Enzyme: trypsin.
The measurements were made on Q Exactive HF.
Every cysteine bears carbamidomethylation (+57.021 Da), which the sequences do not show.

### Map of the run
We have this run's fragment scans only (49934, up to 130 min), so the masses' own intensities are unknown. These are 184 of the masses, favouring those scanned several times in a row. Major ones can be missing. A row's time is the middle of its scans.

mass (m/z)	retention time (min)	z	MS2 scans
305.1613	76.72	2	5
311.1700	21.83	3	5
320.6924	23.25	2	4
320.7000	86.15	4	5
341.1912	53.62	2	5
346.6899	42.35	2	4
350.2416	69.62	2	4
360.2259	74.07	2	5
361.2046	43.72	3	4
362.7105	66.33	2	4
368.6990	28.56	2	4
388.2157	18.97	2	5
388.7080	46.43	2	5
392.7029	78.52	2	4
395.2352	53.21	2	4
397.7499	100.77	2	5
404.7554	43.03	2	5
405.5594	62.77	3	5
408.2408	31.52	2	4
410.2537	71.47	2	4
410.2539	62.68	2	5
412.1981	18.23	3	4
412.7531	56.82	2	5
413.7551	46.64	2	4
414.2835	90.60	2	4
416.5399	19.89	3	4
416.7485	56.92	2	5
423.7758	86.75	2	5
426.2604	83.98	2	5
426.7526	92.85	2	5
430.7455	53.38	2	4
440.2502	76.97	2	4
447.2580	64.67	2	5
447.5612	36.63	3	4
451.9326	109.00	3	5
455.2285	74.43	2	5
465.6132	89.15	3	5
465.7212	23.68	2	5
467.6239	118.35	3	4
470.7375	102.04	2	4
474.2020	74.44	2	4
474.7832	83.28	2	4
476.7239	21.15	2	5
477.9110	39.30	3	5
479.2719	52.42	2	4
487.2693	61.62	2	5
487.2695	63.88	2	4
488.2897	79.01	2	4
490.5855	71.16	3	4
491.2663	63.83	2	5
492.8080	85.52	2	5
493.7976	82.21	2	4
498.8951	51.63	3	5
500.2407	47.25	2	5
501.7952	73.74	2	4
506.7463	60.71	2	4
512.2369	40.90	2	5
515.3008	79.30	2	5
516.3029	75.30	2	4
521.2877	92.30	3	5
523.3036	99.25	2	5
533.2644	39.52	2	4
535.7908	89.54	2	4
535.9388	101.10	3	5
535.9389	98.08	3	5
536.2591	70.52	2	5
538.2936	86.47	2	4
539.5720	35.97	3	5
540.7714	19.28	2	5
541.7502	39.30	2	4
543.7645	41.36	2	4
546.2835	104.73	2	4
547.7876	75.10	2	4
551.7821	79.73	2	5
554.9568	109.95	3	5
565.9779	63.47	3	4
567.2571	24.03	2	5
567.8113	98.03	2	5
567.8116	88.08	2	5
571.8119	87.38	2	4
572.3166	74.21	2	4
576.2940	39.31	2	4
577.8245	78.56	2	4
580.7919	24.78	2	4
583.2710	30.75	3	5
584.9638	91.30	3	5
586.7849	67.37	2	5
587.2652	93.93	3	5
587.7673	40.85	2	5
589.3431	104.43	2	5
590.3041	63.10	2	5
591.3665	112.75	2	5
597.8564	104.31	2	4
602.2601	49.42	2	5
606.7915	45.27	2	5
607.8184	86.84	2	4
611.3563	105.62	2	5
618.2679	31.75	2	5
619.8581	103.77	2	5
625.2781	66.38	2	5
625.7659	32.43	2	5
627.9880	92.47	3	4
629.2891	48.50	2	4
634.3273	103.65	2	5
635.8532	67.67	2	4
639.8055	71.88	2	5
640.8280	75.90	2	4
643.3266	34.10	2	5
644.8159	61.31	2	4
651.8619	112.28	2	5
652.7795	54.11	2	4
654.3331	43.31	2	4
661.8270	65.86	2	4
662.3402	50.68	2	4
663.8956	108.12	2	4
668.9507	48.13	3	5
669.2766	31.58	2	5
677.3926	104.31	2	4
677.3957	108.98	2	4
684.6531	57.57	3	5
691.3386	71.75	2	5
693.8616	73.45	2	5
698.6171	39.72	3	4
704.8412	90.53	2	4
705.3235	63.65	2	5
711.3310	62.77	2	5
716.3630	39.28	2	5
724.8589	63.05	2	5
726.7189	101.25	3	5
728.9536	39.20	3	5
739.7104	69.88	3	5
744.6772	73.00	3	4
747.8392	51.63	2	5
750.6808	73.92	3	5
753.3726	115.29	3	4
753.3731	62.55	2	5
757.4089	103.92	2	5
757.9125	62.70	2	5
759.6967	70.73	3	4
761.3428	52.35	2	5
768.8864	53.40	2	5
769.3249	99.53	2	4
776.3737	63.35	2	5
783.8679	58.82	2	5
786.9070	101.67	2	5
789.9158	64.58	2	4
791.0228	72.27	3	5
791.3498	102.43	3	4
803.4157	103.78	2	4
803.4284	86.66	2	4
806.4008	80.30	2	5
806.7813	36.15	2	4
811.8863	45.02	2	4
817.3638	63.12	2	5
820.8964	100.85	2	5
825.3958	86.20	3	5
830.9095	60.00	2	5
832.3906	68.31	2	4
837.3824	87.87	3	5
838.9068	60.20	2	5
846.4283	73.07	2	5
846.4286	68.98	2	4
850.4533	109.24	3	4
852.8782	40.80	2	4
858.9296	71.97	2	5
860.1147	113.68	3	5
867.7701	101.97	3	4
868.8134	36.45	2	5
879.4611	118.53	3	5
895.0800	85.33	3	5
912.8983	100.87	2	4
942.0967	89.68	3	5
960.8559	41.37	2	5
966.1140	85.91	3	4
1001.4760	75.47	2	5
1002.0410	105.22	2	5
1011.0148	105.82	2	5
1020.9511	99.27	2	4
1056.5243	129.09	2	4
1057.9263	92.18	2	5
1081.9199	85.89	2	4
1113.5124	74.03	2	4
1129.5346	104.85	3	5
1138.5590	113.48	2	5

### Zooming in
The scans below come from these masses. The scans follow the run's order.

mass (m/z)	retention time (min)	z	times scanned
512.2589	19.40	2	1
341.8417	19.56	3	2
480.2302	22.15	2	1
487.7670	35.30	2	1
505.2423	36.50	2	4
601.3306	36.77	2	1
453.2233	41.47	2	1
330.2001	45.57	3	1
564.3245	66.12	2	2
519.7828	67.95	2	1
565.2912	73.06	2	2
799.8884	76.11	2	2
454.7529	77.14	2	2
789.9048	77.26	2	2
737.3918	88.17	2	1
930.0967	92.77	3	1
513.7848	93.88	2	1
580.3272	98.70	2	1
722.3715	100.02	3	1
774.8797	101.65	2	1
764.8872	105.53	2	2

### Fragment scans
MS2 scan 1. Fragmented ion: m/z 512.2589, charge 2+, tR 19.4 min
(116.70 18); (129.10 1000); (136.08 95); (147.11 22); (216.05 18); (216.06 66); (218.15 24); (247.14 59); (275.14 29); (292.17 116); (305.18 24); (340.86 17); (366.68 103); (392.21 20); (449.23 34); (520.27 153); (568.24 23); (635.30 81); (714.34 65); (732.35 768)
Potential peptides:
1. YKPDAGSSAK | firm, 99%
Explained peaks: y1-H2O = 129.10, y8 = 732.35, y6 = 520.27, b2 = 292.17, y8++ = 366.68, imm(Y) = 136.08, y7 = 635.30, y8-H2O = 714.34, y5 = 449.23, b2-NH3 = 275.14, y2 = 218.15, y3 = 305.18, y1 = 147.11, y4 = 392.21

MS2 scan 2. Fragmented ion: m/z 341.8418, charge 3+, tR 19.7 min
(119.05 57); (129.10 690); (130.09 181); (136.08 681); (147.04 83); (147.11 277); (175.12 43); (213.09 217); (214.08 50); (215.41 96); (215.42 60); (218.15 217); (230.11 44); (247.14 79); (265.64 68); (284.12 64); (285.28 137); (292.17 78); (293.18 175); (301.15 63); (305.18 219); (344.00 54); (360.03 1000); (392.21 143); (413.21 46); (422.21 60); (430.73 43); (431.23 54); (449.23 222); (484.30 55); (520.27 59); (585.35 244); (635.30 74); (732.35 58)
Same neutral mass as scan 1, at another charge and at about the same time. The peaks in common include scan 1's y1, y2, y3, y4, y5, y6, y7 and y8.
Potential peptides:
1. YKPDAGSSAK | firm, 99%
Explained peaks: y1-H2O = 129.10, imm(Y) = 136.08, y1 = 147.11, y5 = 449.23, y3 = 305.18, int. PD = 213.09, y2 = 218.15, y1-NH3 = 130.09, y4 = 392.21, b2 = 292.17, y7 = 635.30, int. PDA = 284.12, y9-NH3++ = 422.21, y6 = 520.27, y8 = 732.35, y5-H2O = 431.23, y9++ = 430.73

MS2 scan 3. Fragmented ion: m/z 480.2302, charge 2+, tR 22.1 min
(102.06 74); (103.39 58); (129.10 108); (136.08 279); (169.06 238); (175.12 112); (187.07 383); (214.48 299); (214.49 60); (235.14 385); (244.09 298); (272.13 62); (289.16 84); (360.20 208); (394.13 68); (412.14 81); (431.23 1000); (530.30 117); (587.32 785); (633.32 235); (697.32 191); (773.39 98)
Potential peptides:
1. EGGEGVAANR | firm, 99%
Explained peaks: y4 = 431.23, y6 = 587.32, b2 = 187.07, b3 = 244.09, b2-H2O = 169.06, y3 = 360.20, y5 = 530.30, y1 = 175.12, y8 = 773.39, y2 = 289.16, b5-H2O = 412.14, a1 = 102.06, y2-NH3 = 272.13

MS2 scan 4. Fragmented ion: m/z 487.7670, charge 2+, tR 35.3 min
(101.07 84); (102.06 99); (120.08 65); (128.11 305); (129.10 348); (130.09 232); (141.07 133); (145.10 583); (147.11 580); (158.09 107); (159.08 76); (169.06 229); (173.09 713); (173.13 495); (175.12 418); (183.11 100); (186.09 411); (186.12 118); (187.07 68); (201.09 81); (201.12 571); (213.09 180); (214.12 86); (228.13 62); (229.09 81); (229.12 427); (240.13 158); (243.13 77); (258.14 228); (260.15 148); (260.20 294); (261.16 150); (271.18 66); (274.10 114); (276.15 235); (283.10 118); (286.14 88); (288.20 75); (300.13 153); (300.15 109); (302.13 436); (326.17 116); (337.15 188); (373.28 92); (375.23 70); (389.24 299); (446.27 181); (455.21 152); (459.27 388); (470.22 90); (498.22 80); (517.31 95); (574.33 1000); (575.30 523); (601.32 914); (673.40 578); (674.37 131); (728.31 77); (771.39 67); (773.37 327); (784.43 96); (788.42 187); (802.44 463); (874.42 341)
Potential peptides:
1. TAEVGAATVR | firm, 99%
Explained peaks: y6 = 574.33, b2 = 173.09, a2 = 145.10, y7 = 673.40, y8 = 802.44, b3 = 302.13, y1 = 175.12, y4 = 446.27, int. AEV = 300.15, y1-NH3 = 158.09, imm(E) = 102.06, y8-H2O = 784.43, y5 = 517.31, int. EVG = 286.14, y3 = 375.23, int. VGA = 228.13
Apparently also in the isolation window: VTGDPDLEK/2 at m/z 487.25, with y1 = 147.11, b2 = 201.12, b3 = 258.14, y2 = 276.15, y3 = 389.24, b5 = 470.22, y5 = 601.32, y7 = 773.37, y8 = 874.42

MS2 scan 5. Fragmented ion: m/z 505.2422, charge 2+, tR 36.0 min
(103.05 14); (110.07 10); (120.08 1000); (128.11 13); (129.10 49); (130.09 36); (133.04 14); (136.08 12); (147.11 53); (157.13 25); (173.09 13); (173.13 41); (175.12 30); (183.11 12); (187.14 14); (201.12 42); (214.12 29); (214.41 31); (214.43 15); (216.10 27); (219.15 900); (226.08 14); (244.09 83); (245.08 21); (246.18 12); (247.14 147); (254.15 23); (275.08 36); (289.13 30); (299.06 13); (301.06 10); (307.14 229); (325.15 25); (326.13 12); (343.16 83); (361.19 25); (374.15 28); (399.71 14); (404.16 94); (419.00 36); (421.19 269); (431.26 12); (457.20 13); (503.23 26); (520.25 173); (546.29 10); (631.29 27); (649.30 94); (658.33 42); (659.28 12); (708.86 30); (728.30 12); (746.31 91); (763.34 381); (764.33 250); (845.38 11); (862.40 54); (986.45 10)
Potential peptides: not identified

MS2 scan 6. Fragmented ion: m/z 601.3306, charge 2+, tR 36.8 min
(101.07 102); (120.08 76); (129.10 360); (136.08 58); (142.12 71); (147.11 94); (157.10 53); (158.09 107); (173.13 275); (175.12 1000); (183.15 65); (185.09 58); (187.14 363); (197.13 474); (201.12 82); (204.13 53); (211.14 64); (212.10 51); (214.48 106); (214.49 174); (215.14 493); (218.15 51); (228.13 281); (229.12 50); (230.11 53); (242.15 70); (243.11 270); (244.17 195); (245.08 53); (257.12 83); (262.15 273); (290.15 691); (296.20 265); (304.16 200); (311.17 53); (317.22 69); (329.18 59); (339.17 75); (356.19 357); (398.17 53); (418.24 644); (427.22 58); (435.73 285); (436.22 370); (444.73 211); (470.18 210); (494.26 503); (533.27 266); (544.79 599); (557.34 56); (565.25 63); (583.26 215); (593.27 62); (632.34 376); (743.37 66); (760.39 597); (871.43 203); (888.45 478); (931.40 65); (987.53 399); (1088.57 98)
Potential peptides:
1. ITVQQVDKN(deam)R | firm, 99%
Explained peaks: y1 = 175.12, y2 = 290.15, y3 = 418.24, y9++ = 544.79, y6 = 760.39, y8++ = 494.26, b2 = 215.14, y7 = 888.45, b2-H2O = 197.13, y8 = 987.53, y5 = 632.34, y7-NH3++ = 436.22, a2 = 187.14, int. VQQ = 356.19, y7-H2O++ = 435.73, int. VQ = 228.13, int. TV-CO = 173.13, y4 = 533.27, b3-H2O = 296.20, y7++ = 444.73, y7-NH3 = 871.43, y1-NH3 = 158.09, imm(Q) = 101.07, y9 = 1088.57, int. QQ = 257.12, int. TV = 201.12, y6-NH3 = 743.37, int. TVQ = 329.18, int. TVQ-H2O = 311.17

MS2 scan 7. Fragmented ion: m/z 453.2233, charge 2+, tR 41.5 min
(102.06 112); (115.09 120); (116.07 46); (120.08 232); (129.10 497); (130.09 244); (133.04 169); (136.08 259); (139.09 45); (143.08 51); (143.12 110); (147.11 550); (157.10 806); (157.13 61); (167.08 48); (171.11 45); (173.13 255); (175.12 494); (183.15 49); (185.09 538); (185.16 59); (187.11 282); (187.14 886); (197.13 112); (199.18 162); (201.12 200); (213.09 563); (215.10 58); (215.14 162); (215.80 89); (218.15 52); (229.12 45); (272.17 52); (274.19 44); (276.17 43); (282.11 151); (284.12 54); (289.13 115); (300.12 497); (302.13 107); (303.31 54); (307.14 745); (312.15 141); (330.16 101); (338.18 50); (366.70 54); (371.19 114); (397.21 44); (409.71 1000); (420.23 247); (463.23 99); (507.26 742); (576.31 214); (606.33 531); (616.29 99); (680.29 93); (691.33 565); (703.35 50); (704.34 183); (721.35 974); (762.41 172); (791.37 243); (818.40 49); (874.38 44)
Potential peptides:
1. SPDVSLCK | firm, 99%
Explained peaks: y7++ = 409.71, y6 = 721.35, a2 = 157.10, y2 = 307.14, y4 = 507.26, int. PD = 213.09, y1 = 147.11, b2 = 185.09, y5 = 606.33, y1-H2O = 129.10, b3 = 300.12, int. VS = 187.11, int. SL-CO = 173.13, y3 = 420.23, y1-NH3 = 130.09, int. SL = 201.12, imm(C(cam)) = 133.04, b3-H2O = 282.11, int. PDV = 312.15, y2-H2O = 289.13, int. DVS = 302.13, int. DV = 215.10, int. DVS-H2O = 284.12, y6-H2O = 703.35, y7 = 818.40, b2-H2O = 167.08

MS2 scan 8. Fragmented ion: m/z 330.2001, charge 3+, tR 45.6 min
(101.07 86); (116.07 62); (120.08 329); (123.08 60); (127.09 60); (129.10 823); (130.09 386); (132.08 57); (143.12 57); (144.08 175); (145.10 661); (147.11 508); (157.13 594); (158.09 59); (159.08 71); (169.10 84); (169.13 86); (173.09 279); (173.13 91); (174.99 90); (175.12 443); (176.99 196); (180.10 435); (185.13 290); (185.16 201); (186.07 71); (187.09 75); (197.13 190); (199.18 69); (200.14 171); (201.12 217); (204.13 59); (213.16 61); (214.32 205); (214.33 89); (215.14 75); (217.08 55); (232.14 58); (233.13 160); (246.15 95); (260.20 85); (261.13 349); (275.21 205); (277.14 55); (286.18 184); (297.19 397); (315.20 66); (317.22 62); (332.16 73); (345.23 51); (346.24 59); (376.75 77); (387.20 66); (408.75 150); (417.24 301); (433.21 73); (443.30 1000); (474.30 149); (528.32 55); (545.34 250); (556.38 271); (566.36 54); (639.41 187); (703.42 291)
Potential peptides:
1. TALM(ox)IPAKK | firm, 99%
Explained peaks: y4 = 443.30, y1-H2O = 129.10, a2 = 145.10, y1 = 147.11, int. PAK = 297.19, y1-NH3 = 130.09, y6 = 703.42, b2 = 173.09, y5 = 556.38, y2 = 275.21, y6-CH4SO = 639.41, b3 = 286.18, y7++ = 408.75, y7-CH4SO++ = 376.75, int. ALM(ox) = 332.16, b4 = 433.21, y3 = 346.24

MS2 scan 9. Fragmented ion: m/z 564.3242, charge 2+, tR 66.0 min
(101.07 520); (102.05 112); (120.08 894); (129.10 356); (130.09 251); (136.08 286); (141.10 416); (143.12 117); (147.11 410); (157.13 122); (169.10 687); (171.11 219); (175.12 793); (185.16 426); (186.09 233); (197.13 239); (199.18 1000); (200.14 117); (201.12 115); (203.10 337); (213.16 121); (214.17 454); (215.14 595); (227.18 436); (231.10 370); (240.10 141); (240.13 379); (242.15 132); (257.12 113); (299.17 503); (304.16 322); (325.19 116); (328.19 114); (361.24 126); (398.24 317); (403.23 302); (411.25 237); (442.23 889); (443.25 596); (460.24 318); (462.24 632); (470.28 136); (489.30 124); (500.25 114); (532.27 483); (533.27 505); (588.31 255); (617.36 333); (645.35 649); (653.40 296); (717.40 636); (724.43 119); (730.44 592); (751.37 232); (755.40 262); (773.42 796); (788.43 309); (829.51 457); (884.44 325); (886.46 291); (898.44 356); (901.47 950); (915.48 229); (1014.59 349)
Potential peptides:
1. LLQQIEVER | firm, 99%
Explained peaks: a2 = 199.18, y7 = 901.47, y7-H2O++ = 442.23, y6 = 773.42, y1 = 175.12, y5 = 645.35, imm(Q) = 101.07, y4 = 532.27, b2 = 227.18, y7-NH3 = 884.44, y2 = 304.16, y3 = 403.23, y6-H2O = 755.40, imm(E) = 102.05

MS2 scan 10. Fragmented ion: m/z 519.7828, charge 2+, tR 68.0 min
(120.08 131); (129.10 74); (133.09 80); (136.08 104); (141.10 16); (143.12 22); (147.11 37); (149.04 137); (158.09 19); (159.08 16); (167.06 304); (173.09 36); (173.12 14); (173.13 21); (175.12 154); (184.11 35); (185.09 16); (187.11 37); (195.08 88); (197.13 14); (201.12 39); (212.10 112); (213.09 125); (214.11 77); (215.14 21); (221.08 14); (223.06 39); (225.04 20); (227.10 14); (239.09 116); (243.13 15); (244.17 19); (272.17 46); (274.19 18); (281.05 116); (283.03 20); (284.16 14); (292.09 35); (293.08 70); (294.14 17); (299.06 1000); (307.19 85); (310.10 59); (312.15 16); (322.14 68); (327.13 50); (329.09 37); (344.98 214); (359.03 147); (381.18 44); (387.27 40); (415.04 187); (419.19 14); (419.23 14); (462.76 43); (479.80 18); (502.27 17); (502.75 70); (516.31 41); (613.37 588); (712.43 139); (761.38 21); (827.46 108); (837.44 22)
Potential peptides:
1. NPDVPELVR | firm, 99%
Explained peaks: y5 = 613.37, y1 = 175.12, y6 = 712.43, b2 = 212.10, y7 = 827.46, b2-NH3 = 195.08, y5++ = 307.19, b3-NH3 = 310.10, b3 = 327.13, y8++ = 462.76, y4 = 516.31, y3 = 387.27, a2 = 184.11, y1-NH3 = 158.09, y2 = 274.19, int. PDV = 312.15

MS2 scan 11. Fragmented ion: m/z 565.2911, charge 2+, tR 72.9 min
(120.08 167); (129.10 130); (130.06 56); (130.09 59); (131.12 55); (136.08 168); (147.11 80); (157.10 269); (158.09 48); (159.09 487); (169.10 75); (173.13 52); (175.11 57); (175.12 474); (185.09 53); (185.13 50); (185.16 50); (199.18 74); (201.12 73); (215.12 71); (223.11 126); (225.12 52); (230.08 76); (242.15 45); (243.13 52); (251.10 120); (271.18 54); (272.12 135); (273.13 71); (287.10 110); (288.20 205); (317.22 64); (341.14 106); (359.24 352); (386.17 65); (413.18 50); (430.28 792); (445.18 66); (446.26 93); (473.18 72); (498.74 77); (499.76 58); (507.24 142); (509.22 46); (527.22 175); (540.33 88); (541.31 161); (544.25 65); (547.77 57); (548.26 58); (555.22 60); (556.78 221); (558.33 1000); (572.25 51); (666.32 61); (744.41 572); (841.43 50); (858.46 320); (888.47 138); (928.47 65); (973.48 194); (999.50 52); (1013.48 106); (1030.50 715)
Potential peptides:
1. VGDNWQAALR | firm, 99%
Explained peaks: y5 = 558.33, y4 = 430.28, y9 = 1030.50, y6 = 744.41, imm(W) = 159.09, y1 = 175.12, y3 = 359.24, y7 = 858.46, b2 = 157.10, p-NH3++ = 556.78, y2 = 288.20, y8 = 973.48, y5-NH3 = 541.31, y9-NH3++ = 507.24, b3 = 272.12, a2 = 129.10, int. GDN = 287.10, y9-NH3 = 1013.48, int. DN = 230.08, int. GDNW = 473.18, b4 = 386.17, a5 = 544.25, b5-NH3 = 555.22, y2-NH3 = 271.18, b5 = 572.25, int. AL = 185.13, y7-NH3 = 841.43, y1-NH3 = 158.09

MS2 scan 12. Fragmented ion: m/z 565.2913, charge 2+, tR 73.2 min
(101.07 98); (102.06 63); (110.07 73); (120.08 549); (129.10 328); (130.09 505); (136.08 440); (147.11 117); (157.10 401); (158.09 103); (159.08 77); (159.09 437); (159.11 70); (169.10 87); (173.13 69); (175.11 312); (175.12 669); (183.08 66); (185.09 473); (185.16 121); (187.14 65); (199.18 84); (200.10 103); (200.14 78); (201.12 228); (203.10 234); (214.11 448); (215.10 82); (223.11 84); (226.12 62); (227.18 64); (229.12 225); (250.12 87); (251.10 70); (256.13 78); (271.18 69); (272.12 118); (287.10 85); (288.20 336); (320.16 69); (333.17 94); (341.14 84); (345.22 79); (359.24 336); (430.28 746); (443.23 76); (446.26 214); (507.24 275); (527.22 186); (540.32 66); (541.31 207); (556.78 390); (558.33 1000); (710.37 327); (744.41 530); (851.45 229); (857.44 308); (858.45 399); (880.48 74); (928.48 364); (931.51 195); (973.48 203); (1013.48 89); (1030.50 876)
Same precursor as scan 11 and at about the same time. Shared peaks include scan 11's y2, y3, y4, y5, y6, y7, y8 and y9.
Potential peptides:
1. VGDNWQAALR | firm, 99%
Explained peaks: y5 = 558.33, y9 = 1030.50, y4 = 430.28, y1 = 175.12, y6 = 744.41, imm(W) = 159.09, b2 = 157.10, y7 = 858.45, p-NH3++ = 556.78, y2 = 288.20, y3 = 359.24, a2 = 129.10, y9-NH3++ = 507.24, y5-NH3 = 541.31, y8 = 973.48, b3 = 272.12, y1-NH3 = 158.09, int. QA = 200.10, imm(Q) = 101.07, y9-NH3 = 1013.48, int. GDN = 287.10, y2-NH3 = 271.18

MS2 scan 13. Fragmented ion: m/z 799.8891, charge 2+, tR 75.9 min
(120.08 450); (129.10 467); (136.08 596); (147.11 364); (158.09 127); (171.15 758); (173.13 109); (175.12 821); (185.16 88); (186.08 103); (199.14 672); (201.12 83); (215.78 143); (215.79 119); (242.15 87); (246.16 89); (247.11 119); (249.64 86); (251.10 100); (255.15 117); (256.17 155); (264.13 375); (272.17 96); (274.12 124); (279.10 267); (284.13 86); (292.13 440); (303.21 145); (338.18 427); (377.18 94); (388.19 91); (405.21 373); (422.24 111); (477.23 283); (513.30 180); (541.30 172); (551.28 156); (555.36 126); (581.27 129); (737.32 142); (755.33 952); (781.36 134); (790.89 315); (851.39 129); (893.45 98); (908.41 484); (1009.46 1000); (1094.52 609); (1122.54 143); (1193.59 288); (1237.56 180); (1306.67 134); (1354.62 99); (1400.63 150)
Potential peptides:
1. VVYN(deam)ITGGNEEGAFK | firm, 99%
Explained peaks: y10 = 1009.46, a2 = 171.15, b2 = 199.14, imm(Y) = 136.08, y9 = 908.41, y1-H2O = 129.10, imm(F) = 120.08, y4-NH3 = 405.21, y1 = 147.11, b4 = 477.23, int. YN(deam) = 279.10, y12 = 1237.56, y5 = 551.28, y13 = 1400.63, y11 = 1122.54, y8 = 851.39, y4 = 422.24, int. YN(deam)-CO = 251.10

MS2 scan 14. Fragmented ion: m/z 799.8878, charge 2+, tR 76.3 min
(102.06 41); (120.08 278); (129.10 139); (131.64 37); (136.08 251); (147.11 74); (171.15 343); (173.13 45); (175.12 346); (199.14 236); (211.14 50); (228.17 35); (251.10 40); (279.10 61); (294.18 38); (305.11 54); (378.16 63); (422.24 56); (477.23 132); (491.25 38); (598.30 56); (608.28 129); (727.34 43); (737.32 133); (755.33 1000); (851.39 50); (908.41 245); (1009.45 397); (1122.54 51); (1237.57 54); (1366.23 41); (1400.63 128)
The same precursor as scan 13 and at about the same time. The peaks in common include scan 13's y1, y4, y8, y9, y10, y11, y12 and y13.
Potential peptides:
1. VVYN(deam)ITGGNEEGAFK | firm, 99%
Explained peaks: y10 = 1009.45, a2 = 171.15, imm(F) = 120.08, imm(Y) = 136.08, y9 = 908.41, b2 = 199.14, y1-H2O = 129.10, b4 = 477.23, y13 = 1400.63, y1 = 147.11, int. VYN(deam) = 378.16, int. YN(deam) = 279.10, y4 = 422.24, y12 = 1237.57, y11 = 1122.54, y8 = 851.39, imm(E) = 102.06, int. YN(deam)-CO = 251.10, int. VYN(deam)I = 491.25, y2 = 294.18

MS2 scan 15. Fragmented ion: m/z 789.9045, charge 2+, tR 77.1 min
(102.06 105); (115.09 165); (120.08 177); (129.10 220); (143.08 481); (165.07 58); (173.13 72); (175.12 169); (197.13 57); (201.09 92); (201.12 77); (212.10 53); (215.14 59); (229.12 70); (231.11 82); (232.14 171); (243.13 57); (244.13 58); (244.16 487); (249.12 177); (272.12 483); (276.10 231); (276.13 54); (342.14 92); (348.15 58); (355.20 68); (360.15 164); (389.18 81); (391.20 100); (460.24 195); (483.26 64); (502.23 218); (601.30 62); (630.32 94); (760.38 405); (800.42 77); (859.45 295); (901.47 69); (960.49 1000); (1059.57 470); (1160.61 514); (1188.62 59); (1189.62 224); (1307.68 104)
Potential peptides:
1. AAEFTVTVNSVSEPK | firm, 99%
Explained peaks: y9 = 960.49, y11 = 1160.61, y2 = 244.16, b3 = 272.12, b2 = 143.08, y10 = 1059.57, y7 = 760.38, y8 = 859.45, y1-H2O = 129.10, b5-H2O = 502.23, y4 = 460.24, imm(F) = 120.08, int. FT = 249.12, a2 = 115.09, imm(E) = 102.06, y12 = 1307.68, int. AE = 201.09, int. FT-H2O = 231.11, int. TV = 201.12, int. TV-CO = 173.13, y3-H2O = 355.20, b6-H2O = 601.30, int. AEF = 348.15, a3 = 244.13
Apparently also in the isolation window: M(ox)QLSSLTAVSPVDGR/2 at m/z 788.91, with y1 = 175.12, y2 = 232.14, b2 = 276.10, b3 = 389.18, y6 = 630.32, y8 = 800.42, y9 = 901.47, y12 = 1188.62

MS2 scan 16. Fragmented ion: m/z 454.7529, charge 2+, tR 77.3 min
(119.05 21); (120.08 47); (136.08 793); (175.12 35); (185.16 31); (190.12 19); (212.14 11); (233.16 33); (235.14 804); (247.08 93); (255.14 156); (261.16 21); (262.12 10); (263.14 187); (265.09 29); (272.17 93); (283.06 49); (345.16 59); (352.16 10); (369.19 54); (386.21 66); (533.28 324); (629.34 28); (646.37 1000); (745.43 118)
Potential peptides:
1. YVLFNPR | firm, 99%
Explained peaks: y5 = 646.37, a2 = 235.14, imm(Y) = 136.08, y4 = 533.28, b2 = 263.14, y2-NH3 = 255.14, y6 = 745.43, y2 = 272.17, y3 = 386.21, y3-NH3 = 369.19, imm(F) = 120.08, y1 = 175.12, int. LF-CO = 233.16, y5-NH3 = 629.34, int. LF = 261.16, int. FN = 262.12

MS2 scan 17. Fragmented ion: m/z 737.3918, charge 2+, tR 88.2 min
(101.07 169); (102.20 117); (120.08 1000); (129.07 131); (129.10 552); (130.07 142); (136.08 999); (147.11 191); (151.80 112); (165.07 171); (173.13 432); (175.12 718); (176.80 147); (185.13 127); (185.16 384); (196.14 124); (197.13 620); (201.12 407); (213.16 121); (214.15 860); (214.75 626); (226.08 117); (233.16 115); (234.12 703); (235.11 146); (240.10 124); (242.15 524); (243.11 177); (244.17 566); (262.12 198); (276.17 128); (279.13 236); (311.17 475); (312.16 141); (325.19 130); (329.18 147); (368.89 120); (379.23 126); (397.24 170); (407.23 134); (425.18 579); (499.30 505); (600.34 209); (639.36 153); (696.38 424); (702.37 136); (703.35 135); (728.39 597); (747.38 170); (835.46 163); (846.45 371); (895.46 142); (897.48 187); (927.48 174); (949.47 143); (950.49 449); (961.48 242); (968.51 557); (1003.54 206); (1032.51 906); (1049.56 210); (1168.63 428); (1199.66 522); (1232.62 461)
Potential peptides:
1. QLSIADVM(ox)TPGGIR | firm, 99%
Explained peaks: y10 = 1032.51, a2 = 214.15, y1 = 175.12, p-H2O++ = 728.39, y10-CH4SO = 968.51, b2 = 242.15, y5 = 499.30, b3-H2O = 311.17, y12 = 1232.62, y12-CH4SO = 1168.63, y8 = 846.45, y9 = 961.48, y6 = 600.34, y9-CH4SO = 897.48, y7 = 747.38, a1 = 101.07, b3 = 329.18, b3-NH3 = 312.16, int. PGGI = 325.19

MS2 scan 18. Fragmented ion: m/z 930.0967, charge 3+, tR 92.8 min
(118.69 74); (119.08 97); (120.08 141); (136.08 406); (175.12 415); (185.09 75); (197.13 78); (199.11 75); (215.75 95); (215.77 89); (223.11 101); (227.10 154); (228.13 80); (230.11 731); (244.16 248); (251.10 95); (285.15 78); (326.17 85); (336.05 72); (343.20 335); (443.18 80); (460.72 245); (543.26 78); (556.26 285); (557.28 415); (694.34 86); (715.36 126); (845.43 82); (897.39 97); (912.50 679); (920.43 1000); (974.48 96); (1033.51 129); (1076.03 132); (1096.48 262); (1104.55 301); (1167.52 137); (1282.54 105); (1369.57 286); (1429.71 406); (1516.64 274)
Potential peptides:
1. YSDN(deam)GTTTSAVNFPEVALPEHPGNNR | good, 85%
2. YSDNGTTTSAVN(deam)FPEVALPEHPGNNR | speculative, 5%
Explained peaks for the first candidate: y8 = 920.43, y1 = 175.12, y5 = 557.28, y13 = 1429.71, imm(Y) = 136.08, y10 = 1104.55, y8++ = 460.72, int. PE = 227.10, imm(F) = 120.08, y9 = 1033.51, y13++ = 715.36, a2 = 223.11, y18++ = 974.48, b2 = 251.10, y6 = 694.34, int. PEV = 326.17, int. AVN = 285.15, int. PE-CO = 199.11

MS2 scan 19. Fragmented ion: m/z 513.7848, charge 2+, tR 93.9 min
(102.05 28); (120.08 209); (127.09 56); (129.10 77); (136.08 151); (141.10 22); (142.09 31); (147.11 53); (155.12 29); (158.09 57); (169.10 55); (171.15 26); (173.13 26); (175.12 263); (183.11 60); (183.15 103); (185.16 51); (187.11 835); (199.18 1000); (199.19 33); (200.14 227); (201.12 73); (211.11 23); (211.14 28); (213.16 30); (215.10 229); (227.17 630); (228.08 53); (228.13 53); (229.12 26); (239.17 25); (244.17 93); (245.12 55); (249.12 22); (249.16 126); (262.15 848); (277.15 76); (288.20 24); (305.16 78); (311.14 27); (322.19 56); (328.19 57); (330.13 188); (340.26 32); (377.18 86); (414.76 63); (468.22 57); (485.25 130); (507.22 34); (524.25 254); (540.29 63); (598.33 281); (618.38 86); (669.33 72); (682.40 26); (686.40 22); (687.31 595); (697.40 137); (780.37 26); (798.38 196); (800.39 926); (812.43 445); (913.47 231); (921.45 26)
Potential peptides: unassigned
A peptide near this m/z would explain some peaks: DVDVLYFR/2 at m/z 513.77, with y1 = 175.12, b2 = 215.10, y2 = 322.19, b3 = 330.13, y3 = 485.25, y4 = 598.33, y5 = 697.40, y6 = 812.43

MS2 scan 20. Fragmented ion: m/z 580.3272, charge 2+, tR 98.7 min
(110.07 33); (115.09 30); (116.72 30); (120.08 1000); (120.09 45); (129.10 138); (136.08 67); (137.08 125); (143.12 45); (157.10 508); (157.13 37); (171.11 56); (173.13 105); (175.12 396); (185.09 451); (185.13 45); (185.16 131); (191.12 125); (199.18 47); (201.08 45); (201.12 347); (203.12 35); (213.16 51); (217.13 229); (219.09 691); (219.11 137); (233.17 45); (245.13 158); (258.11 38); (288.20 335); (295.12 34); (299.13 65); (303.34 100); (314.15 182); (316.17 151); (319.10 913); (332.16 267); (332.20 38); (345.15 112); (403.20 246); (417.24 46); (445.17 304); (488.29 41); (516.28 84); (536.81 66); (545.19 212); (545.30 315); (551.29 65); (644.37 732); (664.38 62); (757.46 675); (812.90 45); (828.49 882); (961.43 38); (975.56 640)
Potential peptides:
1. SPFALVQEIR | firm, 99%
Explained peaks: imm(F) = 120.08, y7 = 828.49, y5 = 644.37, y6 = 757.46, y8 = 975.56, a2 = 157.10, b2 = 185.09, y1 = 175.12, y2 = 288.20, y4 = 545.30, b3 = 332.16, b4 = 403.20, int. PF-CO = 217.13, b3-H2O = 314.15, int. PF = 245.13, int. PFA = 316.17, int. FA = 219.11, int. LV-CO = 185.16, int. FA-CO = 191.12, b5 = 516.28, y9++ = 536.81, int. LV = 213.16, y3 = 417.24, int. AL = 185.13, y8++ = 488.29, int. QE = 258.11, int. FAL = 332.20, int. AL-CO = 157.13

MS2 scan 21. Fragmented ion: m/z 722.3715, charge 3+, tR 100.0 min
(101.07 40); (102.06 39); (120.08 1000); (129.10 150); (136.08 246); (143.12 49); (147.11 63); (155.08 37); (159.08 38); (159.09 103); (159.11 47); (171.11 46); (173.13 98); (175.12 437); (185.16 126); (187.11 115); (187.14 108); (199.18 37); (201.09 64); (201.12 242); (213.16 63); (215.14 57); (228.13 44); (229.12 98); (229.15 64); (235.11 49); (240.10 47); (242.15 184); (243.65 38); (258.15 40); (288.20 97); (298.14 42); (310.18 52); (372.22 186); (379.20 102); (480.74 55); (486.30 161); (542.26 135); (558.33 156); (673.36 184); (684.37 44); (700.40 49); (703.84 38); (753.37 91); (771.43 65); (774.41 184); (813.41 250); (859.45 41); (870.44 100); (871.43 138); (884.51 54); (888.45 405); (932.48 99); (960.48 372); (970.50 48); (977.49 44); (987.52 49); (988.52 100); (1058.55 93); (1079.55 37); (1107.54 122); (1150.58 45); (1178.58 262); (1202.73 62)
Potential peptides:
1. ERIEGVEFFAVNTDAQALR | firm, 99%
Explained peaks: imm(F) = 120.08, y1 = 175.12, y8 = 888.45, b8 = 960.48, b10 = 1178.58, b7 = 813.41, int. VE-CO = 201.12, y6 = 673.36, y7 = 774.41, y5 = 558.33, y8-NH3 = 871.43, b9 = 1107.54, y7-NH3++ = 379.20, y8-H2O = 870.44, a8 = 932.48, int. VE = 229.12, y2 = 288.20, y10 = 1058.55, b8++ = 480.74, y9 = 987.52, int. AV-CO = 143.12, y9-NH3 = 970.50, int. AV = 171.11, a10 = 1150.58, b6 = 684.37, imm(Q) = 101.07, a1 = 102.06, a9 = 1079.55

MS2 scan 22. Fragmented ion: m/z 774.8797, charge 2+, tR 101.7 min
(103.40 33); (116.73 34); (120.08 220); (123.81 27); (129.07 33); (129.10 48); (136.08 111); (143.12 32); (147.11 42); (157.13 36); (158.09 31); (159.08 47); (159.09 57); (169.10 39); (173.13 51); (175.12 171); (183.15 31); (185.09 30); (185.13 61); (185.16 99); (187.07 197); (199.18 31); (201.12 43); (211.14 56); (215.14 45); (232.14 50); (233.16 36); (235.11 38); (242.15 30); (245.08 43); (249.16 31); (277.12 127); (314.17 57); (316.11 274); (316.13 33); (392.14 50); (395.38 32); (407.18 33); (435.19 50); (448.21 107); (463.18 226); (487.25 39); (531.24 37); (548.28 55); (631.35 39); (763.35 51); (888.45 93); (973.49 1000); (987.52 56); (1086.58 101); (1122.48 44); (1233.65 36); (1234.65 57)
Potential peptides: no reliable match

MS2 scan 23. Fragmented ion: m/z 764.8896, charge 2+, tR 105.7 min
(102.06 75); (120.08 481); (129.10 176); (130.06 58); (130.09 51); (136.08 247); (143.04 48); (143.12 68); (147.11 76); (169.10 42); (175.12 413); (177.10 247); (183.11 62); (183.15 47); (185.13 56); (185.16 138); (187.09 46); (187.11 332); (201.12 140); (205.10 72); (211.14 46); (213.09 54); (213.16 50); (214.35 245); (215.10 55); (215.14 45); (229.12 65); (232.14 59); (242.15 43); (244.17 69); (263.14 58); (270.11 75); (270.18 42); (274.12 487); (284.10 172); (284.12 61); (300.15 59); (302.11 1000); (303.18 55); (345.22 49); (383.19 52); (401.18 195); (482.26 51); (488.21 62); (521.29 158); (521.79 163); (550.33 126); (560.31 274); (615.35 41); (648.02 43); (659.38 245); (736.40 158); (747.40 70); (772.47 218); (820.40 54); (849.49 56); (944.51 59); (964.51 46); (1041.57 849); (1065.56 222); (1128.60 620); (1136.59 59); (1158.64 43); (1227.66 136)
Potential peptides:
1. DWVSPGDIVGSALGR | firm, 99%
Explained peaks: b2 = 302.11, y11 = 1041.57, y12 = 1128.60, a2 = 274.12, y1 = 175.12, int. VS = 187.11, y6 = 560.31, y7 = 659.38, y8 = 772.47, b3 = 401.18, b2-H2O = 284.10, y11++ isotope = 521.79, y11++ = 521.29, int. DI-CO = 201.12, int. IV-CO = 185.16, y13 = 1227.66, int. PGD = 270.11, int. DI = 229.12, b4 = 488.21, y2 = 232.14, y10 = 944.51, int. AL = 185.13, int. PGDI = 383.19, int. PGDIV = 482.26, int. IV = 213.16, y3 = 345.22, int. ALG = 242.15, int. IVG = 270.18, int. VS-H2O = 169.10
Apparently also in the isolation window: GFSTATDLADYLVR/2 at m/z 764.88, with b2 = 205.10, y4 = 550.33, y6 = 736.40, y7 = 849.49, y8 = 964.51, y9 = 1065.56, y10 = 1136.59

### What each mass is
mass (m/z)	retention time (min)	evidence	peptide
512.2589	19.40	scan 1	YKPDAGSSAK
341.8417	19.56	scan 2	YKPDAGSSAK
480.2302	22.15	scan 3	EGGEGVAANR
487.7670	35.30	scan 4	TAEVGAATVR
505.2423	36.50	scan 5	no label
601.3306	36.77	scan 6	ITVQQVDKN(deam)R
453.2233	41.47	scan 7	SPDVSLCK
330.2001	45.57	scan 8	TALM(ox)IPAKK
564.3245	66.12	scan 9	LLQQIEVER
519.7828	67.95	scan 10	NPDVPELVR
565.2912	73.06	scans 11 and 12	VGDNWQAALR
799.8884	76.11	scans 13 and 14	VVYN(deam)ITGGNEEGAFK
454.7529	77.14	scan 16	YVLFNPR
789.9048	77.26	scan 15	AAEFTVTVNSVSEPK
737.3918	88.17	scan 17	QLSIADVM(ox)TPGGIR
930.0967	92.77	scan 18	YSDN(deam)GTTTSAVNFPEVALPEHPGNNR
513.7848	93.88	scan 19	no label
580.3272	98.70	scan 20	SPFALVQEIR
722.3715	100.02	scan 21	ERIEGVEFFAVNTDAQALR
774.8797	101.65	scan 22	no label
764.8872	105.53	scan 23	DWVSPGDIVGSALGR